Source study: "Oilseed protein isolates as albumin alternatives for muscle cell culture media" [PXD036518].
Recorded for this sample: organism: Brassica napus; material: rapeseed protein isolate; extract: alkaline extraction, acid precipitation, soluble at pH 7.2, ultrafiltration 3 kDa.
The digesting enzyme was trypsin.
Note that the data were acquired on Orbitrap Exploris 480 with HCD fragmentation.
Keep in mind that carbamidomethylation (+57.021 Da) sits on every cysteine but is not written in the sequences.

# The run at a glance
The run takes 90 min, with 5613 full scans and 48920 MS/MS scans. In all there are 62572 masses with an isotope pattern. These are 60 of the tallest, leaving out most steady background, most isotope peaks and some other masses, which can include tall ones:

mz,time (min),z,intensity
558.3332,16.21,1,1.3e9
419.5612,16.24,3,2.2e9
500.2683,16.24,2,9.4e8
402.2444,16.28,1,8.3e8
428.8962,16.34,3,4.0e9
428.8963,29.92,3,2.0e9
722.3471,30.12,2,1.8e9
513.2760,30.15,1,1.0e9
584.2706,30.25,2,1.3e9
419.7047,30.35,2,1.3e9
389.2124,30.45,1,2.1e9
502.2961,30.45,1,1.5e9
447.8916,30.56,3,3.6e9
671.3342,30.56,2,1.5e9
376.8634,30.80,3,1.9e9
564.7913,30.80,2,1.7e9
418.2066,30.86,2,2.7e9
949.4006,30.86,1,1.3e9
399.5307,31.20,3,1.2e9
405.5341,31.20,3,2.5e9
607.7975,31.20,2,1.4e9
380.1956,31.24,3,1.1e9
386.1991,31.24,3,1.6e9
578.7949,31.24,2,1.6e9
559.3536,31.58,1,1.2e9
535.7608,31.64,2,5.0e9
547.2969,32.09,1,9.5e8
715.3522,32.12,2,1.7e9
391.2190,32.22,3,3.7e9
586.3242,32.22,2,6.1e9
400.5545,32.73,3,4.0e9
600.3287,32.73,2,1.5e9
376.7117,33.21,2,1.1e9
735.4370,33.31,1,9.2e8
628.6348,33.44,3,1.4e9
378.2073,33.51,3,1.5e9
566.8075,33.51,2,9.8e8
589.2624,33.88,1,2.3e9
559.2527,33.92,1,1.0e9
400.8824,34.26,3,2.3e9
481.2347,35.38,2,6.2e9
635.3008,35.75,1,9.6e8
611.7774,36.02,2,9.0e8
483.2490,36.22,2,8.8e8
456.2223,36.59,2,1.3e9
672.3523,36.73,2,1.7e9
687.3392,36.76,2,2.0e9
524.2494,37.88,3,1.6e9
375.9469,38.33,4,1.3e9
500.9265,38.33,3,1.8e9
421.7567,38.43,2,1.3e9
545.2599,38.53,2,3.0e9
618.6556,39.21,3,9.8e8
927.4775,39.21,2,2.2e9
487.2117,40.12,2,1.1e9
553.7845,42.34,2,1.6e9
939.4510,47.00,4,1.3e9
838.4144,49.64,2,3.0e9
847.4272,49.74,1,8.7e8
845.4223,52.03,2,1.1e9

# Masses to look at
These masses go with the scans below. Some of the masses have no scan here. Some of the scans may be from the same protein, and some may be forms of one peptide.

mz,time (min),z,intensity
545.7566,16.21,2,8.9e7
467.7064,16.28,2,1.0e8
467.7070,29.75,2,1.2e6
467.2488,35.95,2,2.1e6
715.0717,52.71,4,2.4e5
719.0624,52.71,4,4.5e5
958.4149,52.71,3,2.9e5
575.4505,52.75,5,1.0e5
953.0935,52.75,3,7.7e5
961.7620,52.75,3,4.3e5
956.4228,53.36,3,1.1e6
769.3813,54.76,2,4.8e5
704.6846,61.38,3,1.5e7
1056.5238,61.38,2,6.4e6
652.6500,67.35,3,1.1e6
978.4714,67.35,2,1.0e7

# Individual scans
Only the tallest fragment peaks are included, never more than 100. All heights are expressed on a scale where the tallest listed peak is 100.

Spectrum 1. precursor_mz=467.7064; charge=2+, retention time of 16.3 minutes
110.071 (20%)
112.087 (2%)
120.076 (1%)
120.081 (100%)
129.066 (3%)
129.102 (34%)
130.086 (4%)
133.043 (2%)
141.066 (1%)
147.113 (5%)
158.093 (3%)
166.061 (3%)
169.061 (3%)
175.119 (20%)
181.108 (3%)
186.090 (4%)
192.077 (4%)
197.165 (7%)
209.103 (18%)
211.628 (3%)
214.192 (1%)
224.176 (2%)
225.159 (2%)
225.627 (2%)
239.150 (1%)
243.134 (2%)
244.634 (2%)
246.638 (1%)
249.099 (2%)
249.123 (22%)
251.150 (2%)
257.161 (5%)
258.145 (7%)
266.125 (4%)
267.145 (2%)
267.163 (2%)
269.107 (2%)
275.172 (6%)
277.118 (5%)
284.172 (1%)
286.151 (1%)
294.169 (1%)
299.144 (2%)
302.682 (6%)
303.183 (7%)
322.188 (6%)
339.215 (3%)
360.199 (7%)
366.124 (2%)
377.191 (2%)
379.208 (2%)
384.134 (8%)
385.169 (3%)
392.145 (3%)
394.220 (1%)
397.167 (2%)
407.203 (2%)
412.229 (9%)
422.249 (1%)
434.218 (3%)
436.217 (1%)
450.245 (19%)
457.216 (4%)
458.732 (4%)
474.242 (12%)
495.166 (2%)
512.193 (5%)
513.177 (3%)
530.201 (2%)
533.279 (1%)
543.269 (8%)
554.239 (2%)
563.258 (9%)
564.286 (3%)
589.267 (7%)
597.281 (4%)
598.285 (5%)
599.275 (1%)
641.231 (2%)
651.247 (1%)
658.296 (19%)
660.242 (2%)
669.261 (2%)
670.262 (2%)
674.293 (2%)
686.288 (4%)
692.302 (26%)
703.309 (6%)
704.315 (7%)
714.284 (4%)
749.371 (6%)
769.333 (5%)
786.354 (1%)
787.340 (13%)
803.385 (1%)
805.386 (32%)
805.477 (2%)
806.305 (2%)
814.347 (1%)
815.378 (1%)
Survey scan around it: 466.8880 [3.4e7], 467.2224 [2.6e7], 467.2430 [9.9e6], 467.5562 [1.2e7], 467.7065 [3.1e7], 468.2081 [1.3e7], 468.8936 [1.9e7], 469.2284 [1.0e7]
Best candidate: FEDMHQK
How sure: near certain, 99%
Alternatives: none found
Labelled peaks:
110.07	imm H
120.08	imm F
129.10	y1-H2O
130.09	y1-NH3
147.11	y1
249.12	a2
257.16	y2-H2O
258.15	y2-NH3
275.17	y2
277.12	b2
384.13	internal-DMH
385.17	y6-H2O++
392.15	b3
394.22	y3-H2O
397.17	internal-MHQ
412.23	y3
512.19	internal-DMHQ
513.18	internal-EDMH
543.27	y4
658.30	y5
660.24	b5
769.33	y6-H2O
787.34	y6
Apparently also in the isolation window: AHIQM[Oxidation]VNDNGQR/3 at m/z 466.89, with y1 175.12, b2 209.10, b3 322.19, y3 360.20, b4 450.25, y4 474.24, y5 589.27, b5 597.28, y6 703.31

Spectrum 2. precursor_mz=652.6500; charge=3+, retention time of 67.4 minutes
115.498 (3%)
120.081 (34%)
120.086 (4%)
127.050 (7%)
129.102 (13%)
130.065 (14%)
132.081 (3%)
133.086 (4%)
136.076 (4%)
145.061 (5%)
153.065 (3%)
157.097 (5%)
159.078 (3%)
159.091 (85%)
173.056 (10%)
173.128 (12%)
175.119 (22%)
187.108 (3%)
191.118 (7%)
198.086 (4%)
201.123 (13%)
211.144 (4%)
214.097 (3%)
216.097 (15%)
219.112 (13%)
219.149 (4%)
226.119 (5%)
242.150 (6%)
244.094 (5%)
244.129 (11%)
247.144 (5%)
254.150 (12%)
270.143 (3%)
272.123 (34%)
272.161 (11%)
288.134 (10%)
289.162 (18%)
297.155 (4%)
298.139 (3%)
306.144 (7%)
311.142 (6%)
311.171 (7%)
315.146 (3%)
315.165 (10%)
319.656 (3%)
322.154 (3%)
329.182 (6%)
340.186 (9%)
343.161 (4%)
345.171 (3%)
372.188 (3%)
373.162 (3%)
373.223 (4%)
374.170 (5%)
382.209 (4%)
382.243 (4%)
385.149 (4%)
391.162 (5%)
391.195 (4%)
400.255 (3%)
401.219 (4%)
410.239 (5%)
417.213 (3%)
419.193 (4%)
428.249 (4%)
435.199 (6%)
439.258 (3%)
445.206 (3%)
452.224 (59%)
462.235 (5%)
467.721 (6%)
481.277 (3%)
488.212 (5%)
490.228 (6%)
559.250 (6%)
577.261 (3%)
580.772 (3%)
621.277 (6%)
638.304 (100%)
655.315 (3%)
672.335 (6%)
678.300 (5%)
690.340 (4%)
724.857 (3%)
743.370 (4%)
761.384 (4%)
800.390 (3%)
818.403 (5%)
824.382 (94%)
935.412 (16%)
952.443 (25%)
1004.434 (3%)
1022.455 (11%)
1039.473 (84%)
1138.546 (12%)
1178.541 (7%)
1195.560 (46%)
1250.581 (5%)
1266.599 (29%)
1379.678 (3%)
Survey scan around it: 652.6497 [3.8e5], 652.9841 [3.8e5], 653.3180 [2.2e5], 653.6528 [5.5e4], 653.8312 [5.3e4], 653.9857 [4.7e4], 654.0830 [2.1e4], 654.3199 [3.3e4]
Best candidate: GDVFASLAGVSQWWYNR
How sure: near certain, 99%
Alternatives: none found
Labelled peaks:
120.08	imm F
129.10	internal-GV-CO
136.08	imm Y
145.06	a2
157.10	internal-GV
159.08	internal-AS
159.09	imm W
173.06	b2
173.13	internal-SL-CO
175.12	y1
187.11	internal-VS
191.12	internal-FA-CO
198.09	internal-SQ-H2O
201.12	internal-SL
216.10	internal-SQ
219.11	internal-FA
219.15	internal-VF-CO
242.15	internal-LAG
244.13	a3
247.14	internal-VF
254.15	internal-ASL-H2O
272.12	b3
272.16	internal-ASL
288.13	internal-FAS-H2O
289.16	y2
297.16	internal-VSQ-H2O
306.14	internal-FAS
311.14	y4-NH3++
315.15	internal-QW
315.17	internal-VSQ
319.66	y4++
329.18	internal-SLAG
345.17	internal-WW-CO
372.19	internal-GVSQ
373.16	internal-WW
391.20	a4
419.19	b4
435.20	y3-NH3
452.22	y3
462.24	a5
490.23	b5
559.25	b6-H2O
577.26	b6
621.28	y4-NH3
638.30	y4
672.34	b7-H2O
690.34	b7
724.86	y12-H2O++
743.37	b8-H2O
761.38	b8
800.39	b9-H2O
818.40	b9
824.38	y5
935.41	y6-NH3
952.44	y6
1022.46	y7-NH3
1039.47	y7
1138.55	y8
1178.54	y9-NH3
1195.56	y9
1266.60	y10
1379.68	y11

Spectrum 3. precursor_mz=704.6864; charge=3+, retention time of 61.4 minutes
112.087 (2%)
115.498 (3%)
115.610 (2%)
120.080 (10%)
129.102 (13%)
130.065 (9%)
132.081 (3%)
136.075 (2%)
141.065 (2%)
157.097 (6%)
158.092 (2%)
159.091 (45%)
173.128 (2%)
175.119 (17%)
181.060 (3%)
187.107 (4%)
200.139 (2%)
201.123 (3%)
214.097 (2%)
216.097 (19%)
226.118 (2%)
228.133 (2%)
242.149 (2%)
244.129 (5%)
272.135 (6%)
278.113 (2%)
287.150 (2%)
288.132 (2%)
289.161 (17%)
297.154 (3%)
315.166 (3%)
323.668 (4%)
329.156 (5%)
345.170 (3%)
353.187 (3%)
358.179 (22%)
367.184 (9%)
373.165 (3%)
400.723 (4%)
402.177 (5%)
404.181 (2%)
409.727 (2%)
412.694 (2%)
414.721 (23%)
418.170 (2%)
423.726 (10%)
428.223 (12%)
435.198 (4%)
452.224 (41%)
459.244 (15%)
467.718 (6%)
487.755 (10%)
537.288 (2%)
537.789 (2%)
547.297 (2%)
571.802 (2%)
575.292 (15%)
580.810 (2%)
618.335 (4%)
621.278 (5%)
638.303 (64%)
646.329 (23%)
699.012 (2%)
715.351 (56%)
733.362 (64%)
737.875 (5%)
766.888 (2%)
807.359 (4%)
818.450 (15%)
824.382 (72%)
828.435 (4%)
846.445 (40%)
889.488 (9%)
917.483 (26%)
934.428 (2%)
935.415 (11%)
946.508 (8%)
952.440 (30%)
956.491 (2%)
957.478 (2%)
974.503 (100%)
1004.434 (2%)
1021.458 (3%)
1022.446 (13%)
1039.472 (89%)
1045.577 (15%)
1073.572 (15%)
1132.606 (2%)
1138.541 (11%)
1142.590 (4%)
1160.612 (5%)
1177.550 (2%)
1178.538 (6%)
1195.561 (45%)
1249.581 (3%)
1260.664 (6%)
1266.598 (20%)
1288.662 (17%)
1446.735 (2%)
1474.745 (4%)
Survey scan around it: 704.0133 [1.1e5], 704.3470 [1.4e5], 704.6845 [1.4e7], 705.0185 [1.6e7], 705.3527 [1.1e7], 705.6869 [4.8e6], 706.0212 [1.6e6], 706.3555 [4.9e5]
Compared with scan 2, the neutral mass is about 156.11 Da heavier. Recurring here: that scan's y3, y4, y5, y6, y7, y8, y9 and y10. Shifted by that mass: that scan's b2 to 329.16 (b3 here), b3 to 428.22 (b4 here), b4 to 575.29 (b5 here), b5 to 646.33 (b6 here), b6 to 733.36 (b7 here).
Best candidate: RGDVFASLAGVSQWWYNR
How sure: near certain, 99%
Alternatives: none found
Labelled peaks:
112.09	imm R-NH3
120.08	imm F
129.10	internal-GV-CO
136.08	imm Y
157.10	internal-GV
158.09	y1-NH3
159.09	imm W
173.13	internal-SL-CO
175.12	y1
187.11	internal-VS
201.12	internal-SL
216.10	internal-SQ
226.12	internal-GVS-H2O
228.13	internal-AGV
242.15	internal-LAG
244.13	internal-GVS
272.14	y2-NH3
278.11	internal-YN
289.16	y2
297.15	internal-VSQ-H2O
315.17	internal-VSQ
323.67	b6++
329.16	b3
345.17	internal-WW-CO
358.18	b7-H2O++
367.18	b7++
373.17	internal-WW
402.18	internal-SQW
404.18	y5-NH3++
412.69	y5++
414.72	b8-H2O++
423.73	b8++
428.22	b4
435.20	y3-NH3
452.22	y3
459.24	b9++
487.76	b10++
537.29	b11++
537.79	b11++ 13C
547.30	a5
571.80	b12-H2O++
575.29	b5
580.81	b12++
618.34	a6
621.28	y4-NH3
638.30	y4
646.33	b6
699.01	precursor-NH3+++
715.35	b7-H2O
733.36	b7
737.88	b14++
807.36	y5-NH3
818.45	a8
824.38	y5
828.44	b8-H2O
846.45	b8
889.49	a9
917.48	b9
935.42	y6-NH3
946.51	a10
952.44	y6
956.49	b10-H2O
957.48	b10-NH3
974.50	b10
1021.46	y7-H2O
1022.45	y7-NH3
1039.47	y7
1045.58	a11
1073.57	b11
1132.61	a12
1138.54	y8
1142.59	b12-H2O
1160.61	b12
1177.55	y9-H2O
1178.54	y9-NH3
1195.56	y9
1249.58	y10-NH3
1260.66	a13
1266.60	y10
1288.66	b13
1474.75	b14

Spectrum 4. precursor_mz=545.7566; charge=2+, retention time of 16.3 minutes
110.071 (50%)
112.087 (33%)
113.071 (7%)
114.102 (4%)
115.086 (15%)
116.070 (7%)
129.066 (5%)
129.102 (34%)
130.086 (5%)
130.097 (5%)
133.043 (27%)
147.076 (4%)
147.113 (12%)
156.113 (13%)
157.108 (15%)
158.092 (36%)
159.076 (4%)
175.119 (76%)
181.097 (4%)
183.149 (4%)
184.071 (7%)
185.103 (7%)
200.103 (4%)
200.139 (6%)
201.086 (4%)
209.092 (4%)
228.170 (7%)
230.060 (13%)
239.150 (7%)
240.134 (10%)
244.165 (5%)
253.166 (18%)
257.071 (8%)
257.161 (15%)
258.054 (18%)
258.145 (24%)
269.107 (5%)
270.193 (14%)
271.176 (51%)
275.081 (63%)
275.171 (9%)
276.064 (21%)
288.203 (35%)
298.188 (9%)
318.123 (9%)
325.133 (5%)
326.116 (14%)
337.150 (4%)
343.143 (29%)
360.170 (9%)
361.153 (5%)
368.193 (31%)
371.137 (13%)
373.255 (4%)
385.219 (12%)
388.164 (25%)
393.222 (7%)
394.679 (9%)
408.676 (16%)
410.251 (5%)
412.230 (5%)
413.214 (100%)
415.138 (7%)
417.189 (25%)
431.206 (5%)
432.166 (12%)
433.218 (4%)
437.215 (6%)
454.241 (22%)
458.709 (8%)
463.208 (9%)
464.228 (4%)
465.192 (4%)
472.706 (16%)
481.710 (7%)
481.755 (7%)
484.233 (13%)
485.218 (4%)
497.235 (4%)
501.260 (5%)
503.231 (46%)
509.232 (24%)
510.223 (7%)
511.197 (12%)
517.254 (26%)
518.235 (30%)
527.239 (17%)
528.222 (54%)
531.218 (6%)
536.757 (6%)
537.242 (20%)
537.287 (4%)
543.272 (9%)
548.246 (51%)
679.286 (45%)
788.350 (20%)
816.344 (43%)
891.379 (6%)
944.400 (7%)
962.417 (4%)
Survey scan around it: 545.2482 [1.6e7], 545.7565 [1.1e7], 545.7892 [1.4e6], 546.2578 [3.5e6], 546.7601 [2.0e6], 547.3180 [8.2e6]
Compared with scan 1, this peptide measures about 156.10 Da heavier. Recurring here: that scan's y1, y2, y3 and y4. Moved by the same mass: that scan's b2 to 433.22 (b3 here), b3 to 548.25 (b4 here), b5 to 816.34 (b6 here).
Best candidate: RFEDMHQK
How sure: near certain, 98%
Alternatives: none found
Labelled peaks:
110.07	imm H
112.09	imm R-NH3
129.10	y1-H2O
130.09	y1-NH3
147.11	y1
257.16	y2-H2O
258.15	y2-NH3
275.17	y2
408.68	b6++
412.23	y3
433.22	b3
472.71	b7++
531.22	b4-NH3
536.76	precursor-H2O++
537.24	precursor-NH3++
543.27	y4
548.25	b4
679.29	b5
788.35	a6
816.34	b6
944.40	b7

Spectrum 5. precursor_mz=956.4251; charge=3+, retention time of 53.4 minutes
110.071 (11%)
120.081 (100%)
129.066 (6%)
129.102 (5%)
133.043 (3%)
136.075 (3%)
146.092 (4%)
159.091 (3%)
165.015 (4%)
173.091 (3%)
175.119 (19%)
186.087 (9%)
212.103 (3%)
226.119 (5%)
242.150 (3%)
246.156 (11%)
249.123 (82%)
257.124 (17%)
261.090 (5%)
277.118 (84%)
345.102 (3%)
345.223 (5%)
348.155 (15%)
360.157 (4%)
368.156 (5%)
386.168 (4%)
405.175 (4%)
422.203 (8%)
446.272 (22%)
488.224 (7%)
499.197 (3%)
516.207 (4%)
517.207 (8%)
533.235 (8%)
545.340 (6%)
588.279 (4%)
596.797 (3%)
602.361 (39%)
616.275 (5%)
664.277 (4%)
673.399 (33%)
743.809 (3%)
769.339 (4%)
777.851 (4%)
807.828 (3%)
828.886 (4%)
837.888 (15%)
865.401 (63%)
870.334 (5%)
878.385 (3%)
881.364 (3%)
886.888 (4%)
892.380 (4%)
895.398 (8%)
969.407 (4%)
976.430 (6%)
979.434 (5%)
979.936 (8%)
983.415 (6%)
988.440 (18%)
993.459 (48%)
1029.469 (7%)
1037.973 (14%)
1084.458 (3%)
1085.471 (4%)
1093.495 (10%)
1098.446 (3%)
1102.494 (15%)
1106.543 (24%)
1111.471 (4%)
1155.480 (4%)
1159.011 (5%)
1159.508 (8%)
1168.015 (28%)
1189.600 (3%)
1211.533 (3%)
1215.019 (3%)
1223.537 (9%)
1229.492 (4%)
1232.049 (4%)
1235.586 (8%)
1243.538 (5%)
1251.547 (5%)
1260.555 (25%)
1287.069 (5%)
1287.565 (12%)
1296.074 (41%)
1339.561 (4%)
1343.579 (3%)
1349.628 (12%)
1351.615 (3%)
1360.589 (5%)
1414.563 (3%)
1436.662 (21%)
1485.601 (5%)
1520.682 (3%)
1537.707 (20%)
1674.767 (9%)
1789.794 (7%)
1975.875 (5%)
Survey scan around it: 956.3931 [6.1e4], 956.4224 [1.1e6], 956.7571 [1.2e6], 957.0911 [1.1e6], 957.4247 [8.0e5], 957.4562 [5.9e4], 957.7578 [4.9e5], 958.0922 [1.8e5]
Best candidate: unknown

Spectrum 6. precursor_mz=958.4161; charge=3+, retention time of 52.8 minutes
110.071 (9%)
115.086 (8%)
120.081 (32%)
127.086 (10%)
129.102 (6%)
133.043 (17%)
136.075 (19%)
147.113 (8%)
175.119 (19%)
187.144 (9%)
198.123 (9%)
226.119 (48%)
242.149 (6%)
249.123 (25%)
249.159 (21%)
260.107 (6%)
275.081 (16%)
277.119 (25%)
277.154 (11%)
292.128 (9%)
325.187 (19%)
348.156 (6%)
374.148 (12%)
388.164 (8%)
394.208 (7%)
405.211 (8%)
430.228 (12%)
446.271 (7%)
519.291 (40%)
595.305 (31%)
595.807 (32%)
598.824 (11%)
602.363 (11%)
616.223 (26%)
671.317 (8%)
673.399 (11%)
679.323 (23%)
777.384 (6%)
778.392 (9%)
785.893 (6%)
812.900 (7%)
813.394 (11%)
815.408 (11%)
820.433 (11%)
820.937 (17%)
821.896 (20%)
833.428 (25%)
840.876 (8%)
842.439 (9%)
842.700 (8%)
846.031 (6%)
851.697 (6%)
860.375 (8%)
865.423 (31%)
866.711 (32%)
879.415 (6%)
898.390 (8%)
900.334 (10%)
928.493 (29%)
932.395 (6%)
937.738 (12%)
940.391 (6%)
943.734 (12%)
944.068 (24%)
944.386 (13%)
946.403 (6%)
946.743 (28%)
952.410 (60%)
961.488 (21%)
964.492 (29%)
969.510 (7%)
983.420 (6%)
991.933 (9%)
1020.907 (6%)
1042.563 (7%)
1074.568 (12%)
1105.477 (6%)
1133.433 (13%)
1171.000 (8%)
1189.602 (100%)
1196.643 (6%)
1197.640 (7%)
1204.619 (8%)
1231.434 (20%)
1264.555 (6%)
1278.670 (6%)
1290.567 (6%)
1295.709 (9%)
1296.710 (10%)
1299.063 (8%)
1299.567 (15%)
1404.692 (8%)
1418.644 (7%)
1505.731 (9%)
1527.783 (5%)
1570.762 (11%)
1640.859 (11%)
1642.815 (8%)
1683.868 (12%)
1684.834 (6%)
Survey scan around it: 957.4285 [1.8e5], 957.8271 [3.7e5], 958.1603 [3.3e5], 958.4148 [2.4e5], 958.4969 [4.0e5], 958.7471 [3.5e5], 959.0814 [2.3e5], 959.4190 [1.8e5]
Best candidate: FEAGQMEVWDHTSNELQCAGVTVAR, carrying a potassium ion in place of a proton (+37.956 Da) at an undetermined site
How sure: very likely, 90%
Alternatives: none found
Labelled peaks:
110.07	imm H
120.08	imm F
133.04	imm C(cam)
175.12	y1
249.12	a2
277.12	b2
348.16	b3
388.16	internal-AGQM
446.27	y4
602.36	y6
673.40	y7
812.90	y15-H2O++
813.39	y15-NH3++
815.41	y8-H2O
821.90	y15++
833.43	y8
842.70	y22+++
898.39	y16++
900.33	b15++
952.41	precursor-H2O+++
961.49	y9
1020.91	b17++
1074.57	y10
1105.48	y19++
1171.00	y20++
1231.43	b10
1290.57	y23-NH3++
1299.06	y23++
1299.57	y23++ 13C
1404.69	y13
1505.73	y14
1642.82	y15

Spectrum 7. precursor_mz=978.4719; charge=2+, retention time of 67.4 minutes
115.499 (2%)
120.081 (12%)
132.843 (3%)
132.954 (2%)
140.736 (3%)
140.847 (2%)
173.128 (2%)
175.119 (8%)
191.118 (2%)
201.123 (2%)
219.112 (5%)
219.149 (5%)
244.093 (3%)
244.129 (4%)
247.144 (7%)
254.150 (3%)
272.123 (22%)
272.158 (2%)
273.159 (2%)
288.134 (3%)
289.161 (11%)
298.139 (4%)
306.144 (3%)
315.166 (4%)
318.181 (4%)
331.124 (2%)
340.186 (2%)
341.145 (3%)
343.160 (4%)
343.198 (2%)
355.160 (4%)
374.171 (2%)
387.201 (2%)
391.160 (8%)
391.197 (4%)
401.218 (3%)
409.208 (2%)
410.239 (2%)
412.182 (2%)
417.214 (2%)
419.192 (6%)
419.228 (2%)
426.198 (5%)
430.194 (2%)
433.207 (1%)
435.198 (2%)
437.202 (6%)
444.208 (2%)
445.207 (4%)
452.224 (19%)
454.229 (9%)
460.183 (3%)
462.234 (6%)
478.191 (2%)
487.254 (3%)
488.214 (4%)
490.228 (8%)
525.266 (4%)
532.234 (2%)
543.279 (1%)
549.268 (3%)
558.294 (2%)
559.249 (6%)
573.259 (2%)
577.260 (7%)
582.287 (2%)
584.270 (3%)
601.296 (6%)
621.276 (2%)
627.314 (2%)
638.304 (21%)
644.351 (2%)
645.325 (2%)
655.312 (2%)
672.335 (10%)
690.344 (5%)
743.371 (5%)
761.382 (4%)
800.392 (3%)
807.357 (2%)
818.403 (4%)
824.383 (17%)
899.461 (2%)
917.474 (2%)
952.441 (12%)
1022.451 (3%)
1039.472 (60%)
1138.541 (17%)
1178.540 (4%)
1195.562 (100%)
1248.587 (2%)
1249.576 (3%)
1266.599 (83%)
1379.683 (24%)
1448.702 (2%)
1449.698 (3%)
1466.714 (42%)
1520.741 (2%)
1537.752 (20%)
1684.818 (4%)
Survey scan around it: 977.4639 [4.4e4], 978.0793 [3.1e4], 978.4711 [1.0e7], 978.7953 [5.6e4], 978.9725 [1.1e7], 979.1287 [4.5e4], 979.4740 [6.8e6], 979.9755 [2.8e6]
The same neutral mass as scan 2, at another charge and at about the same time. Recurring here: scan 2's y4, y5, y6, y7, y8, y9, y10 and y11.
Best candidate: GDVFASLAGVSQWWYNR
How sure: near certain, 99%
Alternatives: none found
Labelled peaks:
120.08	imm F
173.13	internal-SL-CO
175.12	y1
191.12	internal-FA-CO
201.12	internal-SL
219.11	internal-FA
219.15	internal-VF-CO
244.13	a3
247.14	internal-VF
254.15	internal-ASL-H2O
272.12	b3
272.16	internal-ASL
288.13	internal-FAS-H2O
289.16	y2
306.14	internal-FAS
315.17	internal-VSQ
318.18	internal-VFA
343.20	internal-ASLA
391.20	a4
419.19	b4
419.23	internal-FASL
433.21	internal-DVFA
435.20	y3-NH3
452.22	y3
462.23	a5
490.23	b5
549.27	a6
559.25	b6-H2O
577.26	b6
621.28	y4-NH3
638.30	y4
672.34	b7-H2O
690.34	b7
743.37	b8-H2O
761.38	b8
800.39	b9-H2O
807.36	y5-NH3
818.40	b9
824.38	y5
899.46	b10-H2O
917.47	b10
952.44	y6
1022.45	y7-NH3
1039.47	y7
1138.54	y8
1178.54	y9-NH3
1195.56	y9
1248.59	y10-H2O
1249.58	y10-NH3
1266.60	y10
1379.68	y11
1448.70	y12-H2O
1449.70	y12-NH3
1466.71	y12
1537.75	y13
1684.82	y14

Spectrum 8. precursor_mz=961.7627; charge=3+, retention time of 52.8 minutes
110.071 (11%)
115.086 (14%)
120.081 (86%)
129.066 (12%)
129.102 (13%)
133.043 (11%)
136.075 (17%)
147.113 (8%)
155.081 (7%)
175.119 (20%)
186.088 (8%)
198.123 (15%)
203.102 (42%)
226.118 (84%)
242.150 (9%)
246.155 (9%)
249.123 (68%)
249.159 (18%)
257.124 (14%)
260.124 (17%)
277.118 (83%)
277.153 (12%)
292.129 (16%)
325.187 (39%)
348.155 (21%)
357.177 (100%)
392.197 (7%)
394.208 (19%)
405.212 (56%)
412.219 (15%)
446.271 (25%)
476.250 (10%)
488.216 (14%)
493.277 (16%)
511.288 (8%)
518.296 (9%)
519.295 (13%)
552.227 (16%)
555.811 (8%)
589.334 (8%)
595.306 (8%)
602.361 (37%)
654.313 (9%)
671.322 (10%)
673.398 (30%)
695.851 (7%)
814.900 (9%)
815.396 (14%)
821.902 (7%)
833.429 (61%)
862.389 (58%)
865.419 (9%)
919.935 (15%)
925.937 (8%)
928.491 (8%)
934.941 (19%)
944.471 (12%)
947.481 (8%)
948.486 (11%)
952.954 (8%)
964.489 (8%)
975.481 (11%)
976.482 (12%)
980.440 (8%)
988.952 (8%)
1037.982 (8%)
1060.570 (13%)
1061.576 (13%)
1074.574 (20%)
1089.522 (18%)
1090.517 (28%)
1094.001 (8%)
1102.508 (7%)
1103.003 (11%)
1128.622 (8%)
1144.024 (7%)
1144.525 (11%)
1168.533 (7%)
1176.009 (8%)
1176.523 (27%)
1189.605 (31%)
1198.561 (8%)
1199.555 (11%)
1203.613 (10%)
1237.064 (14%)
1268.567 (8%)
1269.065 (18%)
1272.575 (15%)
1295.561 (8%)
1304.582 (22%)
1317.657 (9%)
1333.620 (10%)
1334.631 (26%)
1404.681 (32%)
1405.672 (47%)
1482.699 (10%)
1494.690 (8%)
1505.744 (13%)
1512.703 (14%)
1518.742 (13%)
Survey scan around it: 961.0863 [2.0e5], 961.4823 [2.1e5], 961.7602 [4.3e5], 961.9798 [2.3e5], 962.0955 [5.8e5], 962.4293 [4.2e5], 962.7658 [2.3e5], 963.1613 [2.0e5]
Against scan 6, this peptide measures about 10.04 Da heavier. Recurring here: scan 6's y4, y6, y7, y8, y10, y13, y14 and y15++.
Best candidate: FEAGQM[Oxidation]EVW[Dioxidation]DHTSNELQCAGVTVAR
How sure: very likely, 85%
Alternatives: none found
Labelled peaks:
110.07	imm H
120.08	imm F
133.04	imm C(cam)
175.12	y1
246.16	y2
249.12	a2
257.12	internal-AGQ
277.12	b2
348.16	b3
357.18	internal-NEL
446.27	y4
602.36	y6
673.40	y7
821.90	y15++
833.43	y8
1037.98	y18++
1074.57	y10
1094.00	y19-NH3++
1102.51	y19++
1103.00	y19++ 13C
1203.61	y11
1268.57	y22++
1269.07	y22++ 13C
1295.56	y23-NH3++
1317.66	y12
1404.68	y13
1505.74	y14

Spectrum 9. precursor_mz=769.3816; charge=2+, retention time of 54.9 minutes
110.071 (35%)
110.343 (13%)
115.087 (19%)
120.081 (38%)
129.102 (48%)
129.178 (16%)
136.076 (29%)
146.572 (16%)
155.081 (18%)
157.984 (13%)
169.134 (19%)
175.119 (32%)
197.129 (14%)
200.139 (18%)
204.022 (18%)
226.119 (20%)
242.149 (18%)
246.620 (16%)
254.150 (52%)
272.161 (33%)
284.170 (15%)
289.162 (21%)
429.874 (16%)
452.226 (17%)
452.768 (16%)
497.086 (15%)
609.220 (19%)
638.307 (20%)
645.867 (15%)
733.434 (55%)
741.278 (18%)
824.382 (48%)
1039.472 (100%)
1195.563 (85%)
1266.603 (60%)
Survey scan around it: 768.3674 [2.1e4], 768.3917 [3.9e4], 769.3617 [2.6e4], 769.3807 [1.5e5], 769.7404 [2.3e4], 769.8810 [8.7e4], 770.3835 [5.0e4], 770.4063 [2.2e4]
Compared with scan 2, this peptide measures about 418.18 Da lighter. The peaks in common include that scan's y1, y2, y3, y4, y5, y7, y9 and y10. Shifted by that mass: that scan's b7 to 272.16 (b3 here).
Best candidate: ASLAGVSQWWYNR
How sure: near certain, 99%
Alternatives: none found
Labelled peaks:
136.08	imm Y
175.12	y1
242.15	internal-LAG
254.15	b3-H2O
272.16	b3
289.16	y2
452.23	y3
638.31	y4
824.38	y5
1039.47	y7
1195.56	y9
1266.60	y10

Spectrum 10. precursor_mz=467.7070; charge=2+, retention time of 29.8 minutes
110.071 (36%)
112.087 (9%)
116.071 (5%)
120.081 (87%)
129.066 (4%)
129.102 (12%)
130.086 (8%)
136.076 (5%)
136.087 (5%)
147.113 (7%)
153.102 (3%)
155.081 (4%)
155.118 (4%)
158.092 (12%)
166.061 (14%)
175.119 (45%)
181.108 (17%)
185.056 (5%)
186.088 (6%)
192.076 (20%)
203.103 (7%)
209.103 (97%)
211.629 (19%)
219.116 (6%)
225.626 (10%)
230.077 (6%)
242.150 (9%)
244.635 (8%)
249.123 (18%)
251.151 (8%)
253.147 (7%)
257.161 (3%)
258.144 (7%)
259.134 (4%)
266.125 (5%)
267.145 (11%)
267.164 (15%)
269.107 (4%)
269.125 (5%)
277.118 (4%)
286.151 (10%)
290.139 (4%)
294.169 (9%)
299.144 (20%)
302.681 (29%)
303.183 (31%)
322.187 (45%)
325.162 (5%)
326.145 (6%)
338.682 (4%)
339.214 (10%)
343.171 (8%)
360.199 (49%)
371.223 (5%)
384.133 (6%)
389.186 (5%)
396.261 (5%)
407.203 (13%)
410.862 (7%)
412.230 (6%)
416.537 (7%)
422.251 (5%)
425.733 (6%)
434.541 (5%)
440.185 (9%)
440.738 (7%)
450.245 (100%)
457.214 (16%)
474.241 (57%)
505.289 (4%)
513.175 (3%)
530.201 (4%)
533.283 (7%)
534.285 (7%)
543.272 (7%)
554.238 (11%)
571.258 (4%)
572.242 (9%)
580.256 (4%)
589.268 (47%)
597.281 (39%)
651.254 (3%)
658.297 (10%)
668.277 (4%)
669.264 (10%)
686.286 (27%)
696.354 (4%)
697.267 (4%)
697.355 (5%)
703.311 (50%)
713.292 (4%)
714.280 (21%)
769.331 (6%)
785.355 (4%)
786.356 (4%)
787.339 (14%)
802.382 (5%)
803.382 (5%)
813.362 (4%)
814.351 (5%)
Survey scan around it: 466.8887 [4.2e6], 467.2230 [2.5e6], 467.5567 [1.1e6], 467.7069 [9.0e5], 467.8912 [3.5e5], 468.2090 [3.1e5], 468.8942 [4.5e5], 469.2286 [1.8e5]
Same precursor as scan 1, but 13 min later. Shared peaks include scan 1's b2, y1, y3, y4, y5 and y6.
Best candidate: FEDMHQK
How sure: very likely, 95%
Alternatives: none found
Labelled peaks:
110.07	imm H
120.08	imm F
129.10	y1-H2O
130.09	y1-NH3
147.11	y1
249.12	a2
257.16	y2-H2O
258.14	y2-NH3
277.12	b2
412.23	y3
543.27	y4
658.30	y5
769.33	y6-H2O
787.34	y6
Apparently also in the isolation window: AHIQM[Oxidation]VNDNGQR/3 at m/z 466.89, with y1 175.12, b2 209.10, b3 322.19, y3 360.20, b4 450.25, y4 474.24, y5 589.27, b5 597.28, b6 696.35, y6 703.31, y7 802.38

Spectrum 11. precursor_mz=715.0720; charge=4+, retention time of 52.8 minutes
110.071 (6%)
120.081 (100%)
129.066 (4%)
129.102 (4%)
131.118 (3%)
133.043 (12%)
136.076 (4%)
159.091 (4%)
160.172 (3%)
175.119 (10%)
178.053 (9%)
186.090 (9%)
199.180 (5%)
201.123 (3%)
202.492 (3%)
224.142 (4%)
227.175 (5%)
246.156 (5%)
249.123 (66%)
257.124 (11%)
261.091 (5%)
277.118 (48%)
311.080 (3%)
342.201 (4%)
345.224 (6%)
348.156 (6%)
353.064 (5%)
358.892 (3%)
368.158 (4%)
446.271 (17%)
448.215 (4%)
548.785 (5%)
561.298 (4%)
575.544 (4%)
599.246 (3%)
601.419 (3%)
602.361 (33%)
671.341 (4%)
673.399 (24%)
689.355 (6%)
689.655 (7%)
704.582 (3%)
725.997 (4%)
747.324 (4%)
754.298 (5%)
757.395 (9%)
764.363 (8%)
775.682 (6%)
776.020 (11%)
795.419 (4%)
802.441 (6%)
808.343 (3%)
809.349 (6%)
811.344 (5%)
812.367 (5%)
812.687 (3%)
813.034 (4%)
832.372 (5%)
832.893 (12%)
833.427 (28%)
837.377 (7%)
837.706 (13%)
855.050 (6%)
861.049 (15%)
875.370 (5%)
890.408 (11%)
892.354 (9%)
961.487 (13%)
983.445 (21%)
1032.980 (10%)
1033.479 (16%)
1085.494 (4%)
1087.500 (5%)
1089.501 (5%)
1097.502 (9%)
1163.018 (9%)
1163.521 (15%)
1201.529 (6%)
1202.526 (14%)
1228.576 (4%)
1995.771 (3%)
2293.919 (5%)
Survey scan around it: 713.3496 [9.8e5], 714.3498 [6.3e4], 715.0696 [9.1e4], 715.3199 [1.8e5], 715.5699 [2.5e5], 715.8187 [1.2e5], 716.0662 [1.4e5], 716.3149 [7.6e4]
Compared with scan 6, this peptide measures about 15.97 Da lighter. The peaks in common include that scan's b2, b3, y1, y4, y6, y7, y8 and y9. Shifted by that mass, divided by the ion's charge: that scan's b15++ to 892.35, y16++ to 890.41, y19++ to 1097.50, y20++ to 1163.02, y22+++ to 837.38.
Best candidate: FEAGQMEVWDHTSNELQCAGVTVAR with a sodium ion in place of a proton (+21.982 Da); the site is not settled
How sure: very likely, 90%
Alternatives: none found
Labelled peaks:
110.07	imm H
120.08	imm F
129.07	internal-AG
133.04	imm C(cam)
159.09	imm W
175.12	y1
201.12	internal-VT
246.16	y2
249.12	a2
257.12	internal-AGQ
261.09	internal-ME
277.12	b2
345.22	y3
348.16	b3
446.27	y4
602.36	y6
673.40	y7
764.36	y14++
775.68	y20+++
776.02	y20+++ 13C
832.89	y15++
833.43	y8
837.38	y22+++
837.71	y22+++ 13C
861.05	y23+++
890.41	y16++
892.35	b15++
961.49	y9
983.45	y17++
1032.98	y18++
1033.48	y18++ 13C
1097.50	y19++
1163.02	y20++
1163.52	y20++ 13C

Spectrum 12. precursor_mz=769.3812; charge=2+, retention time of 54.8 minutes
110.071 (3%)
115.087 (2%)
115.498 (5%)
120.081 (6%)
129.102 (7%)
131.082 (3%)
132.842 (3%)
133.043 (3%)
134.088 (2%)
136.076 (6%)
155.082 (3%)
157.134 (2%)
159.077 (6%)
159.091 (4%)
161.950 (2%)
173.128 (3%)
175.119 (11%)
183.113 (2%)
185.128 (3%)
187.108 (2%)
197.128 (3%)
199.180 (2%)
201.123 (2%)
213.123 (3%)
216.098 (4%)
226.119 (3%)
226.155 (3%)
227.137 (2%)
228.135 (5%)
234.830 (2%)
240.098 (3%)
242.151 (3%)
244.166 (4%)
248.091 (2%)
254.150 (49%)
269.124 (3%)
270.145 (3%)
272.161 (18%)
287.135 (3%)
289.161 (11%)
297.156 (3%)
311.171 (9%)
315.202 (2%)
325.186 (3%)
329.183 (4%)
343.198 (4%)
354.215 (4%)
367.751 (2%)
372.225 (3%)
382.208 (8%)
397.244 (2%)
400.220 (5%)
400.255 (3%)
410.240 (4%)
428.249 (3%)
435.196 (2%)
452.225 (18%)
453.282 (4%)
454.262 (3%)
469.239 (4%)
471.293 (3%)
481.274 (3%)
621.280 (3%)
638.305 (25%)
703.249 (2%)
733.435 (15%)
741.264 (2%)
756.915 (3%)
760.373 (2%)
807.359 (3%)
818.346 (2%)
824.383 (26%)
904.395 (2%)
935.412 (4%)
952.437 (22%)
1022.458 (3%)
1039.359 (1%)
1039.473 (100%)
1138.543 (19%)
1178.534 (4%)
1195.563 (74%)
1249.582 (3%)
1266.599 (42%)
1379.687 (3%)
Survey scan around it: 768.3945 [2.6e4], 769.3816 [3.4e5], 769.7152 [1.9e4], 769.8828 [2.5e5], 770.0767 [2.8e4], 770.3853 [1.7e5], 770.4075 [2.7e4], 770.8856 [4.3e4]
Same precursor as scan 9 and at about the same time. Shared peaks include that scan's y1, y2, y3, y4, y5, y7, y9 and y10.
Best candidate: ASLAGVSQWWYNR
How sure: near certain, 99%
Alternatives: none found
Labelled peaks:
131.08	a2
136.08	imm Y
157.13	internal-LA-CO
159.08	b2
159.09	imm W
173.13	internal-SL-CO
175.12	y1
183.11	internal-SL-H2O
185.13	internal-LA
187.11	internal-VS
201.12	internal-SL
216.10	internal-SQ
228.14	internal-AGV
242.15	internal-LAG
244.17	a3
254.15	b3-H2O
272.16	b3
289.16	y2
315.20	a4
325.19	b4-H2O
329.18	internal-SLAG
343.20	b4
372.23	a5
382.21	b5-H2O
400.22	b5
435.20	y3-NH3
452.23	y3
481.27	b6-H2O
621.28	y4-NH3
638.31	y4
760.37	precursor-H2O++
807.36	y5-NH3
824.38	y5
935.41	y6-NH3
952.44	y6
1039.47	y7
1138.54	y8
1178.53	y9-NH3
1195.56	y9
1266.60	y10
1379.69	y11

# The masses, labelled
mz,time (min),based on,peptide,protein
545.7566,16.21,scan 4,RFEDMHQK,11S globulin (A0A078FAN5)
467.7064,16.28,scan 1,FEDMHQK,11S globulin (A0A078FAN5)
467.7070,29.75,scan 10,FEDMHQK,11S globulin (A0A078FAN5)
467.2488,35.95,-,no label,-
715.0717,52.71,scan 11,"FEAGQMEVWDHTSNELQCAGVTVAR, carrying a sodium ion in place of a proton (+21.982 Da) at an undetermined site",11S globulin (A0A078FAN5)
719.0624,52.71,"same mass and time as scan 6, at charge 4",FEAGQMEVWDHTSNELQCAGVTVAR + a potassium ion in place of a proton (+37.956 Da) (site open),11S globulin (A0A078FAN5)
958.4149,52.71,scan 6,"FEAGQMEVWDHTSNELQCAGVTVAR plus a potassium ion in place of a proton (+37.956 Da), site not determined",11S globulin (A0A078FAN5)
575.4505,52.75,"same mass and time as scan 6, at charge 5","FEAGQMEVWDHTSNELQCAGVTVAR, carrying a potassium ion in place of a proton (+37.956 Da) at an undetermined site",11S globulin (A0A078FAN5)
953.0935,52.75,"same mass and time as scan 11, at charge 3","FEAGQMEVWDHTSNELQCAGVTVAR, carrying a sodium ion in place of a proton (+21.982 Da) at an undetermined site",11S globulin (A0A078FAN5)
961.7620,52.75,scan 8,FEAGQM[Oxidation]EVW[Dioxidation]DHTSNELQCAGVTVAR,11S globulin (A0A078FAN5)
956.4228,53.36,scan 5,no label,-
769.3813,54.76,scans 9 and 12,ASLAGVSQWWYNR,11S globulin (A0A078FAN5)
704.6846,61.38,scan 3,RGDVFASLAGVSQWWYNR,11S globulin (A0A078FAN5)
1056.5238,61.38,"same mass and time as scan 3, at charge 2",RGDVFASLAGVSQWWYNR,11S globulin (A0A078FAN5)
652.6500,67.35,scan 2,GDVFASLAGVSQWWYNR,11S globulin (A0A078FAN5)
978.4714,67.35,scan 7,GDVFASLAGVSQWWYNR,11S globulin (A0A078FAN5)

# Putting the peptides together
- Scans 1, 2, 3, 4, 6, 7, 8, 9, 10, 11 and 12: 6 peptides of 11S globulin (BnaC08g43570D, A0A078FAN5). These scans cover residues 52-76, 130-137 and 143-160 of its 446 residues.